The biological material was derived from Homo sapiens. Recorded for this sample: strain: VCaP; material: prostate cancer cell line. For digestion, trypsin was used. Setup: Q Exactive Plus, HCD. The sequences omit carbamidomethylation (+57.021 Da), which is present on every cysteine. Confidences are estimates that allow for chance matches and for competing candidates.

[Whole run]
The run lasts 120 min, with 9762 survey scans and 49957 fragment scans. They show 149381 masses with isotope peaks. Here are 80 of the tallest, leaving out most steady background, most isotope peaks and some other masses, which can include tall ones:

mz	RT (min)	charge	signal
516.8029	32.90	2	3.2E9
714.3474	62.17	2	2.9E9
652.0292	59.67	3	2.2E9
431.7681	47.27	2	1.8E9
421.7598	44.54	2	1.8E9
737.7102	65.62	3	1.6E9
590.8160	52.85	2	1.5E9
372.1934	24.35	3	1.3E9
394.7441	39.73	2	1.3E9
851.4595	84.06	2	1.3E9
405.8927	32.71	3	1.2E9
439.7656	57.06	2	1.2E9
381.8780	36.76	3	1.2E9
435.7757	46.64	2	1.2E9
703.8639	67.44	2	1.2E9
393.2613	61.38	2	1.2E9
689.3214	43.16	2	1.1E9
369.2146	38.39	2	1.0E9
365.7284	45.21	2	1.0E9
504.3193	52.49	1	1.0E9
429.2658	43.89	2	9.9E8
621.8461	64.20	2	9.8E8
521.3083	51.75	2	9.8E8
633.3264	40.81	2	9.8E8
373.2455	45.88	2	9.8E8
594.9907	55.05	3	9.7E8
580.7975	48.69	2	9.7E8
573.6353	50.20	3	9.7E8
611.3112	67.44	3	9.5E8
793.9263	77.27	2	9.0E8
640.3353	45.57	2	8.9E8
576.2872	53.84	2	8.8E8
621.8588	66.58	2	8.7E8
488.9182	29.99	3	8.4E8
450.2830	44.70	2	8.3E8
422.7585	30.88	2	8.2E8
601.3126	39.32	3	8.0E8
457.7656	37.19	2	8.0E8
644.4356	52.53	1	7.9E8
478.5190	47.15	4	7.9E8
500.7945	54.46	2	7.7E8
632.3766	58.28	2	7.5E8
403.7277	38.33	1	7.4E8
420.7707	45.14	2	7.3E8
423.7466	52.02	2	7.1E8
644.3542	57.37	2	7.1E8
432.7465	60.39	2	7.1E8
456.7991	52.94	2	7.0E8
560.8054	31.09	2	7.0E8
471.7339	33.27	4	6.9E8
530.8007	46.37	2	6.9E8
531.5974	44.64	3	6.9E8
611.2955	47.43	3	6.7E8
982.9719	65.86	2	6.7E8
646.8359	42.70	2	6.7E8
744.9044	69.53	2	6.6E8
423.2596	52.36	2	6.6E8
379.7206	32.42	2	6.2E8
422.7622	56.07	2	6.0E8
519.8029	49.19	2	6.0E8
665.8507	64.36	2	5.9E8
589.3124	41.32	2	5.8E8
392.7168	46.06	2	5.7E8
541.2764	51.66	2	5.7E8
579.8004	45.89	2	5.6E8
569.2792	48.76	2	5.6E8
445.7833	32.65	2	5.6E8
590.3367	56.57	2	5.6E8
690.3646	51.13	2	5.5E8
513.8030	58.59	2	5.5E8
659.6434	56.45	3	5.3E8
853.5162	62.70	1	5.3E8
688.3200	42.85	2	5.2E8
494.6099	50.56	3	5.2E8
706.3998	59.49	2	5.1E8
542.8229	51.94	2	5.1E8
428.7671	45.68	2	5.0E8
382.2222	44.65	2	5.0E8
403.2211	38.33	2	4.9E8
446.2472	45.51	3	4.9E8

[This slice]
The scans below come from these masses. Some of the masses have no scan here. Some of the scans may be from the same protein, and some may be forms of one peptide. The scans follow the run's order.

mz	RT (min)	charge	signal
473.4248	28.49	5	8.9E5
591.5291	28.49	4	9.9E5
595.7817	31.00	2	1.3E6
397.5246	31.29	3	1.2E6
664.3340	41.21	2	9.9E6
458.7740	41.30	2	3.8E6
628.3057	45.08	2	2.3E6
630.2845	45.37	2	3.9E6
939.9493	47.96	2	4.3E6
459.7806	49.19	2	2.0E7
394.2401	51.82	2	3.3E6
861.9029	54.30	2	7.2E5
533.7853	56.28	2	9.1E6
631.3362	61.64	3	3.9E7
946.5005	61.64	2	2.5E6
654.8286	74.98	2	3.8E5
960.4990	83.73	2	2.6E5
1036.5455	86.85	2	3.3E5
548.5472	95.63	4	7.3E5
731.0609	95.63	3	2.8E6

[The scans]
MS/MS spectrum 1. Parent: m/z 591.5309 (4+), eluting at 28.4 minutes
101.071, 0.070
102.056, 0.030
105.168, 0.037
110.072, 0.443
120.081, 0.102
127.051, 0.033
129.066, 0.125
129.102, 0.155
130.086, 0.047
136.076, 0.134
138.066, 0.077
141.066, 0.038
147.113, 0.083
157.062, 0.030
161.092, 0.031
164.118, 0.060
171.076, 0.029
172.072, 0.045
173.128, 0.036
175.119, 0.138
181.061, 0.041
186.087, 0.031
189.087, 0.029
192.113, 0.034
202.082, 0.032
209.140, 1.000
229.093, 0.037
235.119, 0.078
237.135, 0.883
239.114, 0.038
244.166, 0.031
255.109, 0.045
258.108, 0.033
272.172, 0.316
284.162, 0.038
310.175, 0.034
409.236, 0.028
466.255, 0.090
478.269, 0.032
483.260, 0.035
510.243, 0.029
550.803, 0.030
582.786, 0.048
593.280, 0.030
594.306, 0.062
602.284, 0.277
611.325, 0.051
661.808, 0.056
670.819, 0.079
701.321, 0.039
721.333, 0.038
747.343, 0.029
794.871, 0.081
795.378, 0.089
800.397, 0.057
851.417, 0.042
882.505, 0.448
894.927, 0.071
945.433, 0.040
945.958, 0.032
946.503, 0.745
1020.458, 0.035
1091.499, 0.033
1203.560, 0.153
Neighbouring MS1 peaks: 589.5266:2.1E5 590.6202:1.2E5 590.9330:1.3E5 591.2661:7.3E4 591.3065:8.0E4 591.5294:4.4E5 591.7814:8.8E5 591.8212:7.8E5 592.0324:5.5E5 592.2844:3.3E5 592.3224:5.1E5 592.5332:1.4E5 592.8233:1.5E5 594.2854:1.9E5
Interpretation: AGGNSSTSIFTHPSSSGGHQGPHR
Estimated confidence: firm
Assigned peaks:
101.071 → a2
110.072 → Imm-H
120.081 → Imm-F
129.066 → b2
175.119 → y1
186.087 → b3
202.082 → internal-SGG
229.093 → internal-GGN
409.236 → y3
466.255 → y4
510.243 → y10 2+
593.280 → y12-H2O 2+
594.306 → y5
602.284 → y12 2+
661.808 → y13-H2O 2+
670.819 → y13 2+
721.333 → y14 2+
794.871 → y15 2+
795.378 → y15 2+ iso1
851.417 → y16 2+
894.927 → y17 2+
1203.560 → y12

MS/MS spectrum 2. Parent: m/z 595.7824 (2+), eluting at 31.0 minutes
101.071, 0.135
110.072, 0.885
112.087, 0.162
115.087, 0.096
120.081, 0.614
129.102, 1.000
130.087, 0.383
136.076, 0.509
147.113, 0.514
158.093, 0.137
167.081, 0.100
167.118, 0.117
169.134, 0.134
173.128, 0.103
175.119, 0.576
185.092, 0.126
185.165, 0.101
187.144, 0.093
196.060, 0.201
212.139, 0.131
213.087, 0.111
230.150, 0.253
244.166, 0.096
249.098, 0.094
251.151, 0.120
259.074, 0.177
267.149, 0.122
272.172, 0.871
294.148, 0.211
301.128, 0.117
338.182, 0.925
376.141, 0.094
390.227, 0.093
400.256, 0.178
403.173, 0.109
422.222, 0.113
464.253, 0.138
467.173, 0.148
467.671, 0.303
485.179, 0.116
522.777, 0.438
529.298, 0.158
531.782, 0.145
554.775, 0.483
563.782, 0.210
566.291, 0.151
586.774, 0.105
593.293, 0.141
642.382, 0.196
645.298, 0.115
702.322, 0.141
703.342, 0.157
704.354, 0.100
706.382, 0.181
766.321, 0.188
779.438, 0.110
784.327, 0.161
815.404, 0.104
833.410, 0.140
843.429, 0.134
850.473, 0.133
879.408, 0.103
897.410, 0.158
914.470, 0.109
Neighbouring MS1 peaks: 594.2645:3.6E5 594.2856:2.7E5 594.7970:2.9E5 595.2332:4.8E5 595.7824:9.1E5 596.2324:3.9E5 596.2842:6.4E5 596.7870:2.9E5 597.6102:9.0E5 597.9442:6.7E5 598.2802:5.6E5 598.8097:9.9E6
Interpretation: EM[Oxidation]AHLEGLM[Oxidation]K
Estimated confidence: firm
Assigned peaks:
110.072 → Imm-H
129.102 → y1-H2O
130.087 → y1-NH3
147.113 → y1
213.087 → b2-CH4SO
230.150 → y2-CH4SO
259.074 → b2-H2O
294.148 → y2
400.256 → y4-CH4SO
422.222 → y7 2+
464.253 → y4
467.173 → b4-H2O
485.179 → b4
529.298 → y5-CH4SO
563.782 → precursor-CH4SO 2+
586.774 → precursor-H2O 2+
593.293 → y5
642.382 → y6-CH4SO
706.382 → y6
766.321 → b7-H2O
779.438 → y7-CH4SO
784.327 → b7
833.410 → b8-CH4SO
843.429 → y7
850.473 → y8-CH4SO
879.408 → b8-H2O
897.410 → b8
914.470 → y8

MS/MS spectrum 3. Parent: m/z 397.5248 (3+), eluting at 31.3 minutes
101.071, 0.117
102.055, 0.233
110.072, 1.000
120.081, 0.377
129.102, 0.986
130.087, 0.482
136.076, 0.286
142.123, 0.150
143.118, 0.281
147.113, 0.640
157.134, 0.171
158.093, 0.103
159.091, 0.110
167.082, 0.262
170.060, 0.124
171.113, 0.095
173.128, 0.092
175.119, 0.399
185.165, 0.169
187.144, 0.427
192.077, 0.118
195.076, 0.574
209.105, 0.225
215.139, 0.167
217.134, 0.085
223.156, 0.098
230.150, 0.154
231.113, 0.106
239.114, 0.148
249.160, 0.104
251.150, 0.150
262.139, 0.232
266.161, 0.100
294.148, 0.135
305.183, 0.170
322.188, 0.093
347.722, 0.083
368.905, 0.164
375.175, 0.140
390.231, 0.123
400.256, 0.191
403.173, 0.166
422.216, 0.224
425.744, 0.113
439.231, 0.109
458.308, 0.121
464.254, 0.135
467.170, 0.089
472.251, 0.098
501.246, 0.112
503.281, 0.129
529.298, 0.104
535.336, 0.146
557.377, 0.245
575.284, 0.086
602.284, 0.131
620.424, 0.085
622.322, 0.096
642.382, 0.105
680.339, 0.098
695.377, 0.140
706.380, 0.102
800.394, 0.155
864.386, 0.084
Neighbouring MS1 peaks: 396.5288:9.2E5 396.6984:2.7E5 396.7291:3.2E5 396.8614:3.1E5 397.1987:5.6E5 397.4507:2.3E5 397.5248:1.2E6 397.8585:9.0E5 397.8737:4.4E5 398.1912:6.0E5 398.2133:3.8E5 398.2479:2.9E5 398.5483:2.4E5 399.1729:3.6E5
The same neutral mass as scan 2, in a different charge state and at about the same time. Recurring here: scan 2's y1, y2, y4 and y6.
Interpretation: EM[Oxidation]AHLEGLM[Oxidation]K
Estimated confidence: firm
Assigned peaks:
102.055 → a1
110.072 → Imm-H
129.102 → y1-H2O
130.087 → y1-NH3
147.113 → y1
230.150 → y2-CH4SO
294.148 → y2
322.188 → internal-AHL
400.256 → y4-CH4SO
464.254 → y4
467.170 → b4-H2O
529.298 → y5-CH4SO
575.284 → y5-H2O
642.382 → y6-CH4SO
706.380 → y6

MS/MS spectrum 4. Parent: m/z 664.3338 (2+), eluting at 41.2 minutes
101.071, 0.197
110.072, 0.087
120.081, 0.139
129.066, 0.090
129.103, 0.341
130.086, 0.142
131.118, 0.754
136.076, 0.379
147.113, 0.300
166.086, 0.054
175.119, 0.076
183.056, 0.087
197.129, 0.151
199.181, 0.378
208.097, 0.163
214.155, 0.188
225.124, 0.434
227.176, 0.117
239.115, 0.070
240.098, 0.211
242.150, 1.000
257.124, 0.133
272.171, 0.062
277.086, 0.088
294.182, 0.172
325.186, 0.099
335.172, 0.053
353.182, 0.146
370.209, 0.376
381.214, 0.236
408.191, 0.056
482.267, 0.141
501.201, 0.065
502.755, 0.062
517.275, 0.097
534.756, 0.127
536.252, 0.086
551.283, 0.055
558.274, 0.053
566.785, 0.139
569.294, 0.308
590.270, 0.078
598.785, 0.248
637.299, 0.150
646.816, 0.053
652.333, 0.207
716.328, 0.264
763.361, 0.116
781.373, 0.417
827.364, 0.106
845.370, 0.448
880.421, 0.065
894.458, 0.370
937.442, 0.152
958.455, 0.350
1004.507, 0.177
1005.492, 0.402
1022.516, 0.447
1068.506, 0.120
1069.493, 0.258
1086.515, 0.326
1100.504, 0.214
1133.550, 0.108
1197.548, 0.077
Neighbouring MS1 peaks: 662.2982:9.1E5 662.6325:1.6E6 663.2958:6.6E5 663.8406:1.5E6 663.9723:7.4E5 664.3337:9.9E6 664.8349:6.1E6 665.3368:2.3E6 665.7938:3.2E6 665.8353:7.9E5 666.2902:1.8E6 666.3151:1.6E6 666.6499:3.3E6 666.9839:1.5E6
Interpretation: IQQIEM[Oxidation]STSFK
Estimated confidence: firm
Assigned peaks:
101.071 → Imm-Q
120.081 → Imm-F
129.103 → y1-H2O
130.086 → y1-NH3
147.113 → y1
214.155 → a2
225.124 → b2-NH3
242.150 → b2
257.124 → internal-QQ
277.086 → internal-EM[Oxidation]
294.182 → y2
353.182 → b3-NH3
370.209 → b3
381.214 → y3
534.756 → y9-H2O 2+
551.283 → y5-H2O
569.294 → y5
598.785 → y10-H2O 2+
652.333 → y6-CH4SO
716.328 → y6
781.373 → y7-CH4SO
827.364 → y7-H2O
845.370 → y7
894.458 → y8-CH4SO
958.455 → y8
1022.516 → y9-CH4SO
1068.506 → y9-H2O
1069.493 → y9-NH3
1086.515 → y9
1197.548 → y10-NH3

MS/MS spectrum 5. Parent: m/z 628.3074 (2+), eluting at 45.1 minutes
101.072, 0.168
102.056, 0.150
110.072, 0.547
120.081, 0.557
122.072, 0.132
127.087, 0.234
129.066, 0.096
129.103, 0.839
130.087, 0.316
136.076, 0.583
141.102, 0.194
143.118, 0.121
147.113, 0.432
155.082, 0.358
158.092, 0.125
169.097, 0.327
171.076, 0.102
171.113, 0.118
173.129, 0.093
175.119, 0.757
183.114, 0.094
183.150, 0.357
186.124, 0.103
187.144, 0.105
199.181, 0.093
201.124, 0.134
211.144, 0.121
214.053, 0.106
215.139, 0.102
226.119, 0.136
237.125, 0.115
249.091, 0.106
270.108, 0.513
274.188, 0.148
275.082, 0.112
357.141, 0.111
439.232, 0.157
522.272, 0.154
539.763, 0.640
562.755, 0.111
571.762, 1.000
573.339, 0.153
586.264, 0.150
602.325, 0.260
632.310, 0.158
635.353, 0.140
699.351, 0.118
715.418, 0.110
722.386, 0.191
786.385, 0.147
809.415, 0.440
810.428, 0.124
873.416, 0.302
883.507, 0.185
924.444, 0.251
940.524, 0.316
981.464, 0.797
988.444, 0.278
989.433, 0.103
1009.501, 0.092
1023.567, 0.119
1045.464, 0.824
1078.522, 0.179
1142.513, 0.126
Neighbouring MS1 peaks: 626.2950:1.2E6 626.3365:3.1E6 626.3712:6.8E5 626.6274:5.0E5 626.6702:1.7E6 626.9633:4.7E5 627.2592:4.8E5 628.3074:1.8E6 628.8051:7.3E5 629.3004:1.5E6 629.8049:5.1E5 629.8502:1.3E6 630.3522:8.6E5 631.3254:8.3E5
Interpretation: LPGDSSLM[Oxidation]TYR
Estimated confidence: firm
Assigned peaks:
136.076 → Imm-Y
158.092 → y1-NH3
175.119 → y1
183.150 → a2
211.144 → b2
270.108 → internal-PGD
357.141 → internal-PGDS
439.232 → y3
522.272 → y4-CH4SO
539.763 → y10-CH4SO 2+
562.755 → y10-H2O 2+
571.762 → y10 2+
586.264 → y4
635.353 → y5-CH4SO
699.351 → y5
722.386 → y6-CH4SO
786.385 → y6
809.415 → y7-CH4SO
873.416 → y7
924.444 → y8-CH4SO
981.464 → y9-CH4SO
988.444 → y8
1045.464 → y9
1078.522 → y10-CH4SO
1142.513 → y10

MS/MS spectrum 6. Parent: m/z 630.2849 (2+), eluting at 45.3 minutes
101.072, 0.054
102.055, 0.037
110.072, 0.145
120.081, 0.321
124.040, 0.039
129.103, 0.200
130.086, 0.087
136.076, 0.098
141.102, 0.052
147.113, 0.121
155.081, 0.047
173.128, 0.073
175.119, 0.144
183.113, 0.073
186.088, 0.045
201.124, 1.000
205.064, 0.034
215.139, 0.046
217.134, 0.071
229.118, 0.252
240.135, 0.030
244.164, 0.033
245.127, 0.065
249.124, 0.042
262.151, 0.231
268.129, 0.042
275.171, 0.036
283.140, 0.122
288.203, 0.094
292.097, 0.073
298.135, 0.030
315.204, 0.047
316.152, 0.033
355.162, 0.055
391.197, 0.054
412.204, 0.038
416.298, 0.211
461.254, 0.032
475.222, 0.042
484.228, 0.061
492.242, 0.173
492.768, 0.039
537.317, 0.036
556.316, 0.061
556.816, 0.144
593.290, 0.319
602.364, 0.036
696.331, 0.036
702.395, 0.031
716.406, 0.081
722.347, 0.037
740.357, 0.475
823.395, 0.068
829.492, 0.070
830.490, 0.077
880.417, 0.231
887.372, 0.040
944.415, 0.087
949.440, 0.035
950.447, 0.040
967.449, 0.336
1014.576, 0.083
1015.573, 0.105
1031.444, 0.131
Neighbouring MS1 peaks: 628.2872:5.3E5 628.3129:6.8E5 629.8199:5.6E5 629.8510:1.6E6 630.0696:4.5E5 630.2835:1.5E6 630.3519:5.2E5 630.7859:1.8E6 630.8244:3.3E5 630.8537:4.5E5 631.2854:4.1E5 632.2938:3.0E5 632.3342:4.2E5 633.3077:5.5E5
Interpretation: DLSGM[Oxidation]FTTESR
Estimated confidence: firm
Assigned peaks:
102.055 → Imm-E
120.081 → Imm-F
175.119 → y1
201.124 → a2
205.064 → internal-GM[Oxidation]
229.118 → b2
245.127 → y2-NH3
249.124 → internal-FT
262.151 → y2
292.097 → internal-SGM[Oxidation]
316.152 → b3
355.162 → b4-H2O
391.197 → y3
492.242 → y4
593.290 → y5
722.347 → y6-H2O
740.357 → y6
823.395 → y7-CH4SO
880.417 → y8-CH4SO
944.415 → y8
967.449 → y9-CH4SO
1031.444 → y9
Likely co-fragmented peptide: FPGQLNADLRK, 2+, precursor 629.85. Ions: y1 147.113, y3 416.298, y5 602.364, y6 716.406, y7 829.492, y9 1014.576

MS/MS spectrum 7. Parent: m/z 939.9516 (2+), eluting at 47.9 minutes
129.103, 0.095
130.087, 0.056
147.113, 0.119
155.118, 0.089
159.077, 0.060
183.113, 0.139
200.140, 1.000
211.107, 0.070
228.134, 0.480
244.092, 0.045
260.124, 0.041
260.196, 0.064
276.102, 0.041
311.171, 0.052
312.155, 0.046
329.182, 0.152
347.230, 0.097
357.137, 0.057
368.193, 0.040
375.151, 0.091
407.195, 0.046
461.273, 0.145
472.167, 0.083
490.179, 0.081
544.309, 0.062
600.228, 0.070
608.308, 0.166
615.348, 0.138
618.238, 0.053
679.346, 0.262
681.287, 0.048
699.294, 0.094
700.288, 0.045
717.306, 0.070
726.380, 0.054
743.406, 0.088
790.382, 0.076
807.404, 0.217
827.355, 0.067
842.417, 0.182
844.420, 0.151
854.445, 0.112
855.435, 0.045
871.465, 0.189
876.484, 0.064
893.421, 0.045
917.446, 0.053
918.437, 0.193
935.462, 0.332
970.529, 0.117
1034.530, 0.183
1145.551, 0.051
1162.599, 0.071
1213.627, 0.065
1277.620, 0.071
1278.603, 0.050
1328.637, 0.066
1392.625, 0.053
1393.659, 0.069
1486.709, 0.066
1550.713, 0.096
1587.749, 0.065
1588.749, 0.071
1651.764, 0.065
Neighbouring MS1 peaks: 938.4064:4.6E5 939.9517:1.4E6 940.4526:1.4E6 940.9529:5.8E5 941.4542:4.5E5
Interpretation: NITGTDDQVQQAM[Oxidation]NSLK
Estimated confidence: firm
Assigned peaks:
129.103 → y1-H2O
130.087 → y1-NH3
147.113 → y1
159.077 → internal-TG
200.140 → a2
211.107 → b2-NH3
228.134 → b2
244.092 → internal-DQ
260.124 → internal-TGT
260.196 → y2
311.171 → b3-H2O
312.155 → b3-NH3
329.182 → b3
347.230 → y3
368.193 → b4-H2O
375.151 → internal-TGTD
461.273 → y4
544.309 → y5-CH4SO
608.308 → y5
615.348 → y6-CH4SO
679.346 → y6
699.294 → b7-H2O
717.306 → b7
743.406 → y7-CH4SO
790.382 → y7-NH3
807.404 → y7
827.355 → b8-H2O
871.465 → y8-CH4SO
917.446 → y8-H2O
918.437 → y8-NH3
935.462 → y8
970.529 → y9-CH4SO
1034.530 → y9
1162.599 → y10
1213.627 → y11-CH4SO
1277.620 → y11
1328.637 → y12-CH4SO
1486.709 → y14-CH4SO
1550.713 → y14
1651.764 → y15

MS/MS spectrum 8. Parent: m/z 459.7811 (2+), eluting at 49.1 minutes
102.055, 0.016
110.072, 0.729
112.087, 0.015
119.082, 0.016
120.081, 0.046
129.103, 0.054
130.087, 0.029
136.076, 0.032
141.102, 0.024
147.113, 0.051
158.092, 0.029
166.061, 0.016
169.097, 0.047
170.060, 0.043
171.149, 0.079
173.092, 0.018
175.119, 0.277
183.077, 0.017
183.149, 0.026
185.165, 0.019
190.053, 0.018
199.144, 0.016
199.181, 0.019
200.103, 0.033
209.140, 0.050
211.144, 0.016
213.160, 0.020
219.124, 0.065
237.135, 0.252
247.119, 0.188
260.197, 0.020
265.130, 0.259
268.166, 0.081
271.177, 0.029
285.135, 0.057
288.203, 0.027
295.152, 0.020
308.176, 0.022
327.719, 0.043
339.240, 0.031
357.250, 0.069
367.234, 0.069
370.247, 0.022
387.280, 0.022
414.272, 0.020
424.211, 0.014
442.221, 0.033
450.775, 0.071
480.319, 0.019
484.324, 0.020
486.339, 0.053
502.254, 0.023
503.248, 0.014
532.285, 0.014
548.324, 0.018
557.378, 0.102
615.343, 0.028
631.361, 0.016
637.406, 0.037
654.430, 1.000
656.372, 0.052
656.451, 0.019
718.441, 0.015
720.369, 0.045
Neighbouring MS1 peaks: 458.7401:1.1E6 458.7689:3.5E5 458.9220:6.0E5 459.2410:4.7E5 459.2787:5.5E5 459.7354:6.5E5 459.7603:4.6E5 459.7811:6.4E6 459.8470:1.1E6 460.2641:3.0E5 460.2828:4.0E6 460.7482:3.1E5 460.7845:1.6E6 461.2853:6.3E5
Interpretation: [Formyl]-VHPAVVIR
Estimated confidence: good
Assigned peaks:
110.072 → Imm-H
112.087 → Imm-R-NH3
141.102 → internal-PA-CO
158.092 → y1-NH3
169.097 → internal-PA
171.149 → internal-VV-CO
175.119 → y1
185.165 → internal-VI-CO
199.144 → internal-VV
213.160 → internal-VI
237.135 → a2
247.119 → b2-H2O
265.130 → b2
268.166 → internal-PAV
271.177 → y2-NH3
288.203 → y2
327.719 → y6 2+
367.234 → internal-PAVV
370.247 → y3-NH3
450.775 → precursor-H2O 2+
480.319 → internal-PAVVI
486.339 → y4
532.285 → b5
557.378 → y5
631.361 → b6
637.406 → y6-NH3
654.430 → y6

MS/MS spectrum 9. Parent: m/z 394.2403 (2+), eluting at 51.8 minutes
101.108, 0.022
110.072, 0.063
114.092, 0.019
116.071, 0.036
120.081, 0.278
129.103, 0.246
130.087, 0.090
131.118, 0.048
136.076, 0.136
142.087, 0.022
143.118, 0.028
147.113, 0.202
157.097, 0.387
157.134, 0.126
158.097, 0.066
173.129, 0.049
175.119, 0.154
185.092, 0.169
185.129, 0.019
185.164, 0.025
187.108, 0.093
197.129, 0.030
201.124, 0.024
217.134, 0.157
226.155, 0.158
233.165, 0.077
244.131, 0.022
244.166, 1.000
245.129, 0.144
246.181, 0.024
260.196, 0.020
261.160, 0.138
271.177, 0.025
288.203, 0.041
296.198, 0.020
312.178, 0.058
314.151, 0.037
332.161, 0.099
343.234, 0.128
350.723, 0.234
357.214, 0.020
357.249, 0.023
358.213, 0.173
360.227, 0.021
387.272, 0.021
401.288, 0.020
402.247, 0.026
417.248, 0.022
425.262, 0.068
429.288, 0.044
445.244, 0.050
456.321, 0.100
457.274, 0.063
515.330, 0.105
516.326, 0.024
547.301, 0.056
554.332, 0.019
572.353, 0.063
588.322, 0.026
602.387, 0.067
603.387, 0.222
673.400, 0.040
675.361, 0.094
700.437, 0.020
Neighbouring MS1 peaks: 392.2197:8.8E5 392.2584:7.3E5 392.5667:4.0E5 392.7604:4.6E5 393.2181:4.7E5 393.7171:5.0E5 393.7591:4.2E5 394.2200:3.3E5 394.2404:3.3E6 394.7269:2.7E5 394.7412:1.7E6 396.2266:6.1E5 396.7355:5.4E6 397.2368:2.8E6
Interpretation: SPFLVPK
Estimated confidence: firm
Assigned peaks:
101.108 → Imm-K
120.081 → Imm-F
129.103 → y1-H2O
130.087 → y1-NH3
147.113 → y1
157.097 → a2
185.092 → b2
197.129 → internal-VP
217.134 → internal-PF-CO
226.155 → y2-H2O
233.165 → internal-FL-CO
244.166 → y2
245.129 → internal-PF
261.160 → internal-FL
314.151 → b3-H2O
332.161 → b3
343.234 → y3
350.723 → y6 2+
358.213 → internal-PFL
360.227 → internal-FLV
417.248 → a4
445.244 → b4
456.321 → y4
554.332 → internal-PFLVP
603.387 → y5
700.437 → y6

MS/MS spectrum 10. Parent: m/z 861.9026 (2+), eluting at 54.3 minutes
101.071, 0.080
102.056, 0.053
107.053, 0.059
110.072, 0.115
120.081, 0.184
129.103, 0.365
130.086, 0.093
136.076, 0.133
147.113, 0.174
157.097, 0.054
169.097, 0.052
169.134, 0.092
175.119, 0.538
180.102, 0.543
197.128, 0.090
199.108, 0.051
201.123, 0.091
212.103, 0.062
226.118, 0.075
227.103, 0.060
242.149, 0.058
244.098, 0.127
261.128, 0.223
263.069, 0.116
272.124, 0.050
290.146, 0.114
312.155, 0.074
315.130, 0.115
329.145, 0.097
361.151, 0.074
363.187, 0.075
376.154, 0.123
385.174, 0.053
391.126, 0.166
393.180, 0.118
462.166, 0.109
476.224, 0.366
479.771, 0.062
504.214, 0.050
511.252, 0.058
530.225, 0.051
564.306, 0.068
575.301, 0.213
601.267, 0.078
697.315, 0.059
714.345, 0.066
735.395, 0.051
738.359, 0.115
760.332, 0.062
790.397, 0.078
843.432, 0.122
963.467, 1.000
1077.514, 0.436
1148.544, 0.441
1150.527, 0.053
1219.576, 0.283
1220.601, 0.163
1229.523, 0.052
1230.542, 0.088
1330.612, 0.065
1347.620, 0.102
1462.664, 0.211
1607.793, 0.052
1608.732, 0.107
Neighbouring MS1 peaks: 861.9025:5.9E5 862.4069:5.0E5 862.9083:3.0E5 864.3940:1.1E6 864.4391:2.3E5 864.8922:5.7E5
Interpretation: IM[Oxidation]DQAANPQYVWDR
Estimated confidence: firm
Assigned peaks:
101.071 → Imm-Q
136.076 → Imm-Y
175.119 → y1
197.128 → b2-CH4SO
212.103 → internal-NP
226.118 → internal-PQ
261.128 → b2
263.069 → internal-M[Oxidation]D
290.146 → y2
312.155 → b3-CH4SO
315.130 → internal-DQA
376.154 → b3
391.126 → internal-M[Oxidation]DQ
462.166 → internal-M[Oxidation]DQA
476.224 → y3
504.214 → b4
511.252 → b5-CH4SO
575.301 → y4
738.359 → y5
760.332 → b7
963.467 → y7
1077.514 → y8
1148.544 → y9
1219.576 → y10
1230.542 → b11-NH3
1330.612 → y11-NH3
1462.664 → y12

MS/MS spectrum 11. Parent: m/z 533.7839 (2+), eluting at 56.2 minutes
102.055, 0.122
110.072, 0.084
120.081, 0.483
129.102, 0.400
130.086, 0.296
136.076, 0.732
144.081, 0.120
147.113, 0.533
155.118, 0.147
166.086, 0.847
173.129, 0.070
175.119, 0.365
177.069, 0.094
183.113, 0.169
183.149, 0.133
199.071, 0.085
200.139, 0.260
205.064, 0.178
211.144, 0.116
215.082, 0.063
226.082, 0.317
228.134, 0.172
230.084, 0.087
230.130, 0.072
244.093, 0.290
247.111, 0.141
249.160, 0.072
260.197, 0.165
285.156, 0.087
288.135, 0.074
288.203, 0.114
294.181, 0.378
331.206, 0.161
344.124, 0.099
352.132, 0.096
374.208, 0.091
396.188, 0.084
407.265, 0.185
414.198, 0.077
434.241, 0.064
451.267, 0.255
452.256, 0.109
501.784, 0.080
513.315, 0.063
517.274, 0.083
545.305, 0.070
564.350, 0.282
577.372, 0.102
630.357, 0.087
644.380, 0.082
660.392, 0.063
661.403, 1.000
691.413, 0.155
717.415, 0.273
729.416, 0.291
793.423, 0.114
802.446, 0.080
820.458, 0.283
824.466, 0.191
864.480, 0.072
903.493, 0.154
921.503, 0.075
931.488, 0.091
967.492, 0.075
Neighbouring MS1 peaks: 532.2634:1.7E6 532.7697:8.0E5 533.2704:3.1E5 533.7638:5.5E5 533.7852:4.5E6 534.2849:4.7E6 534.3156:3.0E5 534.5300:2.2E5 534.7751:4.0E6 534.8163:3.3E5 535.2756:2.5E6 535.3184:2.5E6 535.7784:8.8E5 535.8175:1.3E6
Interpretation: VM[Oxidation]ENGLLFK
Estimated confidence: firm
Assigned peaks:
102.055 → Imm-E
120.081 → Imm-F
129.102 → y1-H2O
130.086 → y1-NH3
147.113 → y1
183.113 → b2-CH4SO
247.111 → b2
285.156 → internal-NGL
294.181 → y2
407.265 → y3
414.198 → internal-ENGL
501.784 → precursor-CH4SO 2+
577.372 → y5
691.413 → y6
802.446 → y7-H2O
820.458 → y7
903.493 → y8-CH4SO
967.492 → y8

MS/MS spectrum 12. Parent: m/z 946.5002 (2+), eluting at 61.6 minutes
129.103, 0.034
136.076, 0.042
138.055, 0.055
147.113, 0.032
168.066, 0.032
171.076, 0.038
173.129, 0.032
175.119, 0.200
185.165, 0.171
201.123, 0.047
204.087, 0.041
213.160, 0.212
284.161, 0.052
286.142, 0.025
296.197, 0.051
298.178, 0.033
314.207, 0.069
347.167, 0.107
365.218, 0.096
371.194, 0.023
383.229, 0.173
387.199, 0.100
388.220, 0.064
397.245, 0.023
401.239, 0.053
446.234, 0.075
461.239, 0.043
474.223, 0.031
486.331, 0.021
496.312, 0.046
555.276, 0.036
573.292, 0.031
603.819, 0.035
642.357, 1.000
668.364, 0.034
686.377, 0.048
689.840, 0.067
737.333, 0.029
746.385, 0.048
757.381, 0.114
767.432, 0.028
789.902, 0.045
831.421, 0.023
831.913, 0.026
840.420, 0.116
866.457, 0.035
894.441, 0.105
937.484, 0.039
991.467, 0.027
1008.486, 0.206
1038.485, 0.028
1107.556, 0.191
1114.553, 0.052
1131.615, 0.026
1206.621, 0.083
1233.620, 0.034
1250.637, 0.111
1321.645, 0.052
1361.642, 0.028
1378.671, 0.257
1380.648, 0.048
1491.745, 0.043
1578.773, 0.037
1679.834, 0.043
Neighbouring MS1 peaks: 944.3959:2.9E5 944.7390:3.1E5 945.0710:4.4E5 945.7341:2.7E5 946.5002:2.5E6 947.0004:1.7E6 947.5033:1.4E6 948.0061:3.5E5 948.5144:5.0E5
Interpretation: LVTSIGDVVNHDPVVGDR
Estimated confidence: firm
Assigned peaks:
173.129 → internal-VT-CO
175.119 → y1
185.165 → a2
201.123 → internal-VT
213.160 → b2
286.142 → internal-IGD
296.197 → b3-H2O
314.207 → b3
347.167 → y3
371.194 → internal-GDVV
383.229 → b4-H2O
401.239 → b4
446.234 → y4
496.312 → b5-H2O
603.819 → y11 2+
642.357 → y6
668.364 → b7-H2O
686.377 → b7
689.840 → y13 2+
746.385 → y14 2+
757.381 → y7
767.432 → b8-H2O
789.902 → y15 2+
831.421 → y16-H2O 2+
831.913 → y16-NH3 2+
840.420 → y16 2+
894.441 → y8
937.484 → precursor-H2O 2+
991.467 → y9-NH3
1008.486 → y9
1107.556 → y10
1206.621 → y11
1233.620 → b12-NH3
1250.637 → b12
1321.645 → y12
1361.642 → y13-NH3
1378.671 → y13
1491.745 → y14
1578.773 → y15
1679.834 → y16

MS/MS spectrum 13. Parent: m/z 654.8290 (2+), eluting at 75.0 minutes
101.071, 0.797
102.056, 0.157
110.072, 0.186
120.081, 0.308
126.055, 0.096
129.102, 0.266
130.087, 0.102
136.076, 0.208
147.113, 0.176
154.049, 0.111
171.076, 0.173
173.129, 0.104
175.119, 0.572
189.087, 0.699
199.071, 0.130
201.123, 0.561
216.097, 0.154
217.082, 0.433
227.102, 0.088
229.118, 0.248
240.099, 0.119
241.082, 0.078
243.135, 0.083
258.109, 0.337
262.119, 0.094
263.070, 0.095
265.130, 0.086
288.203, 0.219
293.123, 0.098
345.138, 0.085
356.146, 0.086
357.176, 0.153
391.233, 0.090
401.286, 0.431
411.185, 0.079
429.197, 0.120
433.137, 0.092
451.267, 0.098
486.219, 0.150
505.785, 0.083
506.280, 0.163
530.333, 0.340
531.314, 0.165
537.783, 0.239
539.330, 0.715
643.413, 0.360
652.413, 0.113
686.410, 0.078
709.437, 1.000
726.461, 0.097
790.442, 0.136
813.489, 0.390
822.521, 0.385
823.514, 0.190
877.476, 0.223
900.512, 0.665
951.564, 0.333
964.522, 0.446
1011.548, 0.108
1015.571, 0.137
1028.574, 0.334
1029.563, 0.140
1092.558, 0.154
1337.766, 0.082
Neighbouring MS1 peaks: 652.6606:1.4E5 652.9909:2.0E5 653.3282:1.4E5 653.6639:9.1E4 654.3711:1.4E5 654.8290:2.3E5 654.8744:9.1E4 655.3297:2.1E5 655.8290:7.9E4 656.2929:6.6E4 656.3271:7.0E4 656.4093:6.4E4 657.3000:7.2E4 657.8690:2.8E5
Interpretation: SEQSSM[Oxidation]LELLR
Estimated confidence: firm
Assigned peaks:
101.071 → Imm-Q
102.056 → Imm-E
175.119 → y1
189.087 → a2
199.071 → b2-H2O
217.082 → b2
288.203 → y2
345.138 → b3
401.286 → y3
530.333 → y4
537.783 → y9-H2O 2+
643.413 → y5
790.442 → y6
877.476 → y7
900.512 → y8-CH4SO
964.522 → y8
1028.574 → y9-CH4SO
1092.558 → y9

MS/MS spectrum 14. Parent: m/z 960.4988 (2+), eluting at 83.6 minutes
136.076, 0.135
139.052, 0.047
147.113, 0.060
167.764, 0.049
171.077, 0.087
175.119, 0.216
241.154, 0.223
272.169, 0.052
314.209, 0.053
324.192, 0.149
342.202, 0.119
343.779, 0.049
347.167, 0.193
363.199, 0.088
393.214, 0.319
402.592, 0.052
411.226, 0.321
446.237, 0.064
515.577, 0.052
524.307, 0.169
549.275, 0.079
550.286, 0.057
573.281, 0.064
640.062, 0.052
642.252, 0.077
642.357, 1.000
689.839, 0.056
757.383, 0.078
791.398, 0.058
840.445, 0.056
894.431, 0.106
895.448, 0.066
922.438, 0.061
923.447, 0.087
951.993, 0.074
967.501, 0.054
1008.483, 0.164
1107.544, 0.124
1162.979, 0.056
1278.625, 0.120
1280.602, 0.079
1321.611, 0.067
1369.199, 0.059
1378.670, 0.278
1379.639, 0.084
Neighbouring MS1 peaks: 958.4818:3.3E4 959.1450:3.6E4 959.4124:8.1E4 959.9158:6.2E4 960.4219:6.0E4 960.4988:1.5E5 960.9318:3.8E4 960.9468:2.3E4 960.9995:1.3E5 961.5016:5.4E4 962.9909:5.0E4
Compared with scan 12, this peptide measures about 28.00 Da heavier. The peaks in common include that scan's y3, y4, y6, y7, y9, y10, y13 and y13 2+. Moved by the same mass: scan 12's b2 to 241.154, b3 to 342.202, b12 to 1278.625.
Interpretation: [Formyl]-LVTSIGDVVNHDPVVGDR
Estimated confidence: good
Assigned peaks:
175.119 → y1
241.154 → b2
314.209 → a3
324.192 → b3-H2O
342.202 → b3
347.167 → y3
411.226 → b4-H2O
446.237 → y4
524.307 → b5-H2O
642.357 → y6
689.839 → y13 2+
757.383 → y7
1008.483 → y9
1107.544 → y10
1278.625 → b12
1378.670 → y13

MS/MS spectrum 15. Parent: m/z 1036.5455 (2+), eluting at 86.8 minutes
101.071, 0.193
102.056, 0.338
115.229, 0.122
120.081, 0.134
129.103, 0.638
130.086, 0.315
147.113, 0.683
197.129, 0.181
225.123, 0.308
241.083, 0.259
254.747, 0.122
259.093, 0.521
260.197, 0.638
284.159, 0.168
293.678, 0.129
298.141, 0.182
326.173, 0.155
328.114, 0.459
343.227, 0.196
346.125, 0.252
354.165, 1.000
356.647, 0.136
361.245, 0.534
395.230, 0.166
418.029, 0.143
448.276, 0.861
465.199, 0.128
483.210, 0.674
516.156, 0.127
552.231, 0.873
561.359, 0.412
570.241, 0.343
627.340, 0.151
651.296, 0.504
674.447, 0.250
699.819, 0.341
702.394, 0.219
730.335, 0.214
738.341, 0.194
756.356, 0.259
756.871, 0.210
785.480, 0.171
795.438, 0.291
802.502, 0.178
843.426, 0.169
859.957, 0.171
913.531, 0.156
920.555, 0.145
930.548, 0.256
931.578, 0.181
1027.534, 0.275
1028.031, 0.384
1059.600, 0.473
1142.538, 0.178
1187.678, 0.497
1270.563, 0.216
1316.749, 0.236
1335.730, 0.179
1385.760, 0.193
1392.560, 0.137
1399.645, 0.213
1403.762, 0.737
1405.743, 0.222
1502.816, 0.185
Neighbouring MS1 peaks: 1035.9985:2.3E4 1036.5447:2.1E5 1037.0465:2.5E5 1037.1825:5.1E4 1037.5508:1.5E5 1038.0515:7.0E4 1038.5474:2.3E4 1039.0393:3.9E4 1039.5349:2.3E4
Interpretation: [Gln->pyro-Glu]-QLEESVSEKEQQLLSTLK
Estimated confidence: firm
Assigned peaks:
101.071 → Imm-Q
102.056 → Imm-E
129.103 → y1-H2O
130.086 → y1-NH3
147.113 → y1
197.129 → a2
225.123 → b2
241.083 → internal-EE-H2O
259.093 → internal-EE
260.197 → y2
326.173 → a3
328.114 → internal-EES-H2O
343.227 → y3-H2O
346.125 → internal-EES
354.165 → b3
361.245 → y3
448.276 → y4
465.199 → b4-H2O
483.210 → b4
552.231 → b5-H2O
561.359 → y5
570.241 → b5
651.296 → b6-H2O
674.447 → y6
699.819 → b12 2+
702.394 → y12 2+
738.341 → b7-H2O
756.356 → b7
785.480 → y7-NH3
795.438 → y14 2+
802.502 → y7
859.957 → y15 2+
913.531 → y8-NH3
930.548 → y8
1027.534 → precursor-H2O 2+
1028.031 → precursor-NH3 2+
1059.600 → y9
1142.538 → b10
1187.678 → y10
1270.563 → b11
1316.749 → y11
1385.760 → y12-H2O
1403.762 → y12
1502.816 → y13

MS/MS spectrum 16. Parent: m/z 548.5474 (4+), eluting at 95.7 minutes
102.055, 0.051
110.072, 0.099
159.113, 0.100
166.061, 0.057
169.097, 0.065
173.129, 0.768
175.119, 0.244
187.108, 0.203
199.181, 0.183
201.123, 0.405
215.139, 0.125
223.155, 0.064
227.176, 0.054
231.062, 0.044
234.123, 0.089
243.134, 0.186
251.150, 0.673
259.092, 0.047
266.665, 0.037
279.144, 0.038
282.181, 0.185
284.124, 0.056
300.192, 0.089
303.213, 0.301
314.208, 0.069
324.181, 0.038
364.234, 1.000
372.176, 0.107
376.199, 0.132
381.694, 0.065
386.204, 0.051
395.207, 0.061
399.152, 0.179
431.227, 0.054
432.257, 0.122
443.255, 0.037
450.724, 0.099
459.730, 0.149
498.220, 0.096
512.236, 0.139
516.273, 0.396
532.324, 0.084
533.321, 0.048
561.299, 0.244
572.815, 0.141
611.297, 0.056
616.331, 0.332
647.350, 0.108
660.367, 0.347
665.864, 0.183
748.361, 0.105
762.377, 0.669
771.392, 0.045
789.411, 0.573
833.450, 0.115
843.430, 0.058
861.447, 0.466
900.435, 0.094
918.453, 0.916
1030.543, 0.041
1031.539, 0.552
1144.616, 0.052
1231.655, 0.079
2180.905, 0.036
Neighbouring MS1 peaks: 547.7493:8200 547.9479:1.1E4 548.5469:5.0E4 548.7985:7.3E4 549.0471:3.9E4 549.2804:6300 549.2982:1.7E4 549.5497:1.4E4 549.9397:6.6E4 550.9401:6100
Interpretation: LHLPADDVVSIIEEVEEKR
Estimated confidence: firm
Assigned peaks:
102.055 → Imm-E
110.072 → Imm-H
159.113 → internal-VS-CO
169.097 → internal-PA
173.129 → internal-SI-CO
175.119 → y1
187.108 → internal-VS
199.181 → internal-II-CO
201.123 → internal-SI
215.139 → internal-IE-CO
223.155 → a2
227.176 → internal-II
231.062 → internal-DD
243.134 → internal-IE
251.150 → b2
259.092 → internal-EE
266.665 → b5 2+
282.181 → internal-LPA
284.124 → internal-PAD
300.192 → internal-VSI
303.213 → y2
314.208 → internal-SII
324.181 → b6 2+
364.234 → b3
372.176 → internal-IEE
381.694 → b7 2+
386.204 → y6-H2O 2+
395.207 → y6 2+
399.152 → internal-PADD
431.227 → b8 2+
432.257 → y3
450.724 → y7-H2O 2+
459.730 → y7 2+
498.220 → internal-PADDV
516.273 → y8 2+
532.324 → b5
561.299 → y4
572.815 → y9 2+
616.331 → y10 2+
647.350 → b6
660.367 → y5
665.864 → y11 2+
762.377 → b7
771.392 → y6-H2O
789.411 → y6
833.450 → a8
843.430 → b8-H2O
861.447 → b8
900.435 → y7-H2O
918.453 → y7
1030.543 → y18-H2O 2+
1031.539 → y8
1144.616 → y9
1231.655 → y10

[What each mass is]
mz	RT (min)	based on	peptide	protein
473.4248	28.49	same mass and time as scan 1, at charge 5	AGGNSSTSIFTHPSSSGGHQGPHR	ZSWIM8
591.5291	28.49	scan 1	AGGNSSTSIFTHPSSSGGHQGPHR	ZSWIM8
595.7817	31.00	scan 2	EM[Oxidation]AHLEGLM[Oxidation]K	NEO1
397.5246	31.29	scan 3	EM[Oxidation]AHLEGLM[Oxidation]K	NEO1
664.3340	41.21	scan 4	IQQIEM[Oxidation]STSFK	MBOAT2
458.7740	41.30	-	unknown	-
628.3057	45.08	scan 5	LPGDSSLM[Oxidation]TYR	DCAF11
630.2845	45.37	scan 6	DLSGM[Oxidation]FTTESR	CPSF1
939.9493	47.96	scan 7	NITGTDDQVQQAM[Oxidation]NSLK	PUS7
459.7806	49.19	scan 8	[Formyl]-VHPAVVIR	RPL23
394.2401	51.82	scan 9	SPFLVPK	ENTPD5
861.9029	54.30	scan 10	IM[Oxidation]DQAANPQYVWDR	CLASP1
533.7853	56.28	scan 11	VM[Oxidation]ENGLLFK	GPD1L
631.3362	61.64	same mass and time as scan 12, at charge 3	LVTSIGDVVNHDPVVGDR	PYGB
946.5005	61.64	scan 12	LVTSIGDVVNHDPVVGDR	PYGB
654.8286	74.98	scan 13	SEQSSM[Oxidation]LELLR	VPS53
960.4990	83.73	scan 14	[Formyl]-LVTSIGDVVNHDPVVGDR	PYGB
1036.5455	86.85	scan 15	[Gln->pyro-Glu]-QLEESVSEKEQQLLSTLK	KIF4A
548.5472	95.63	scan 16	LHLPADDVVSIIEEVEEKR	VGF
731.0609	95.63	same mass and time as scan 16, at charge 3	LHLPADDVVSIIEEVEEKR	VGF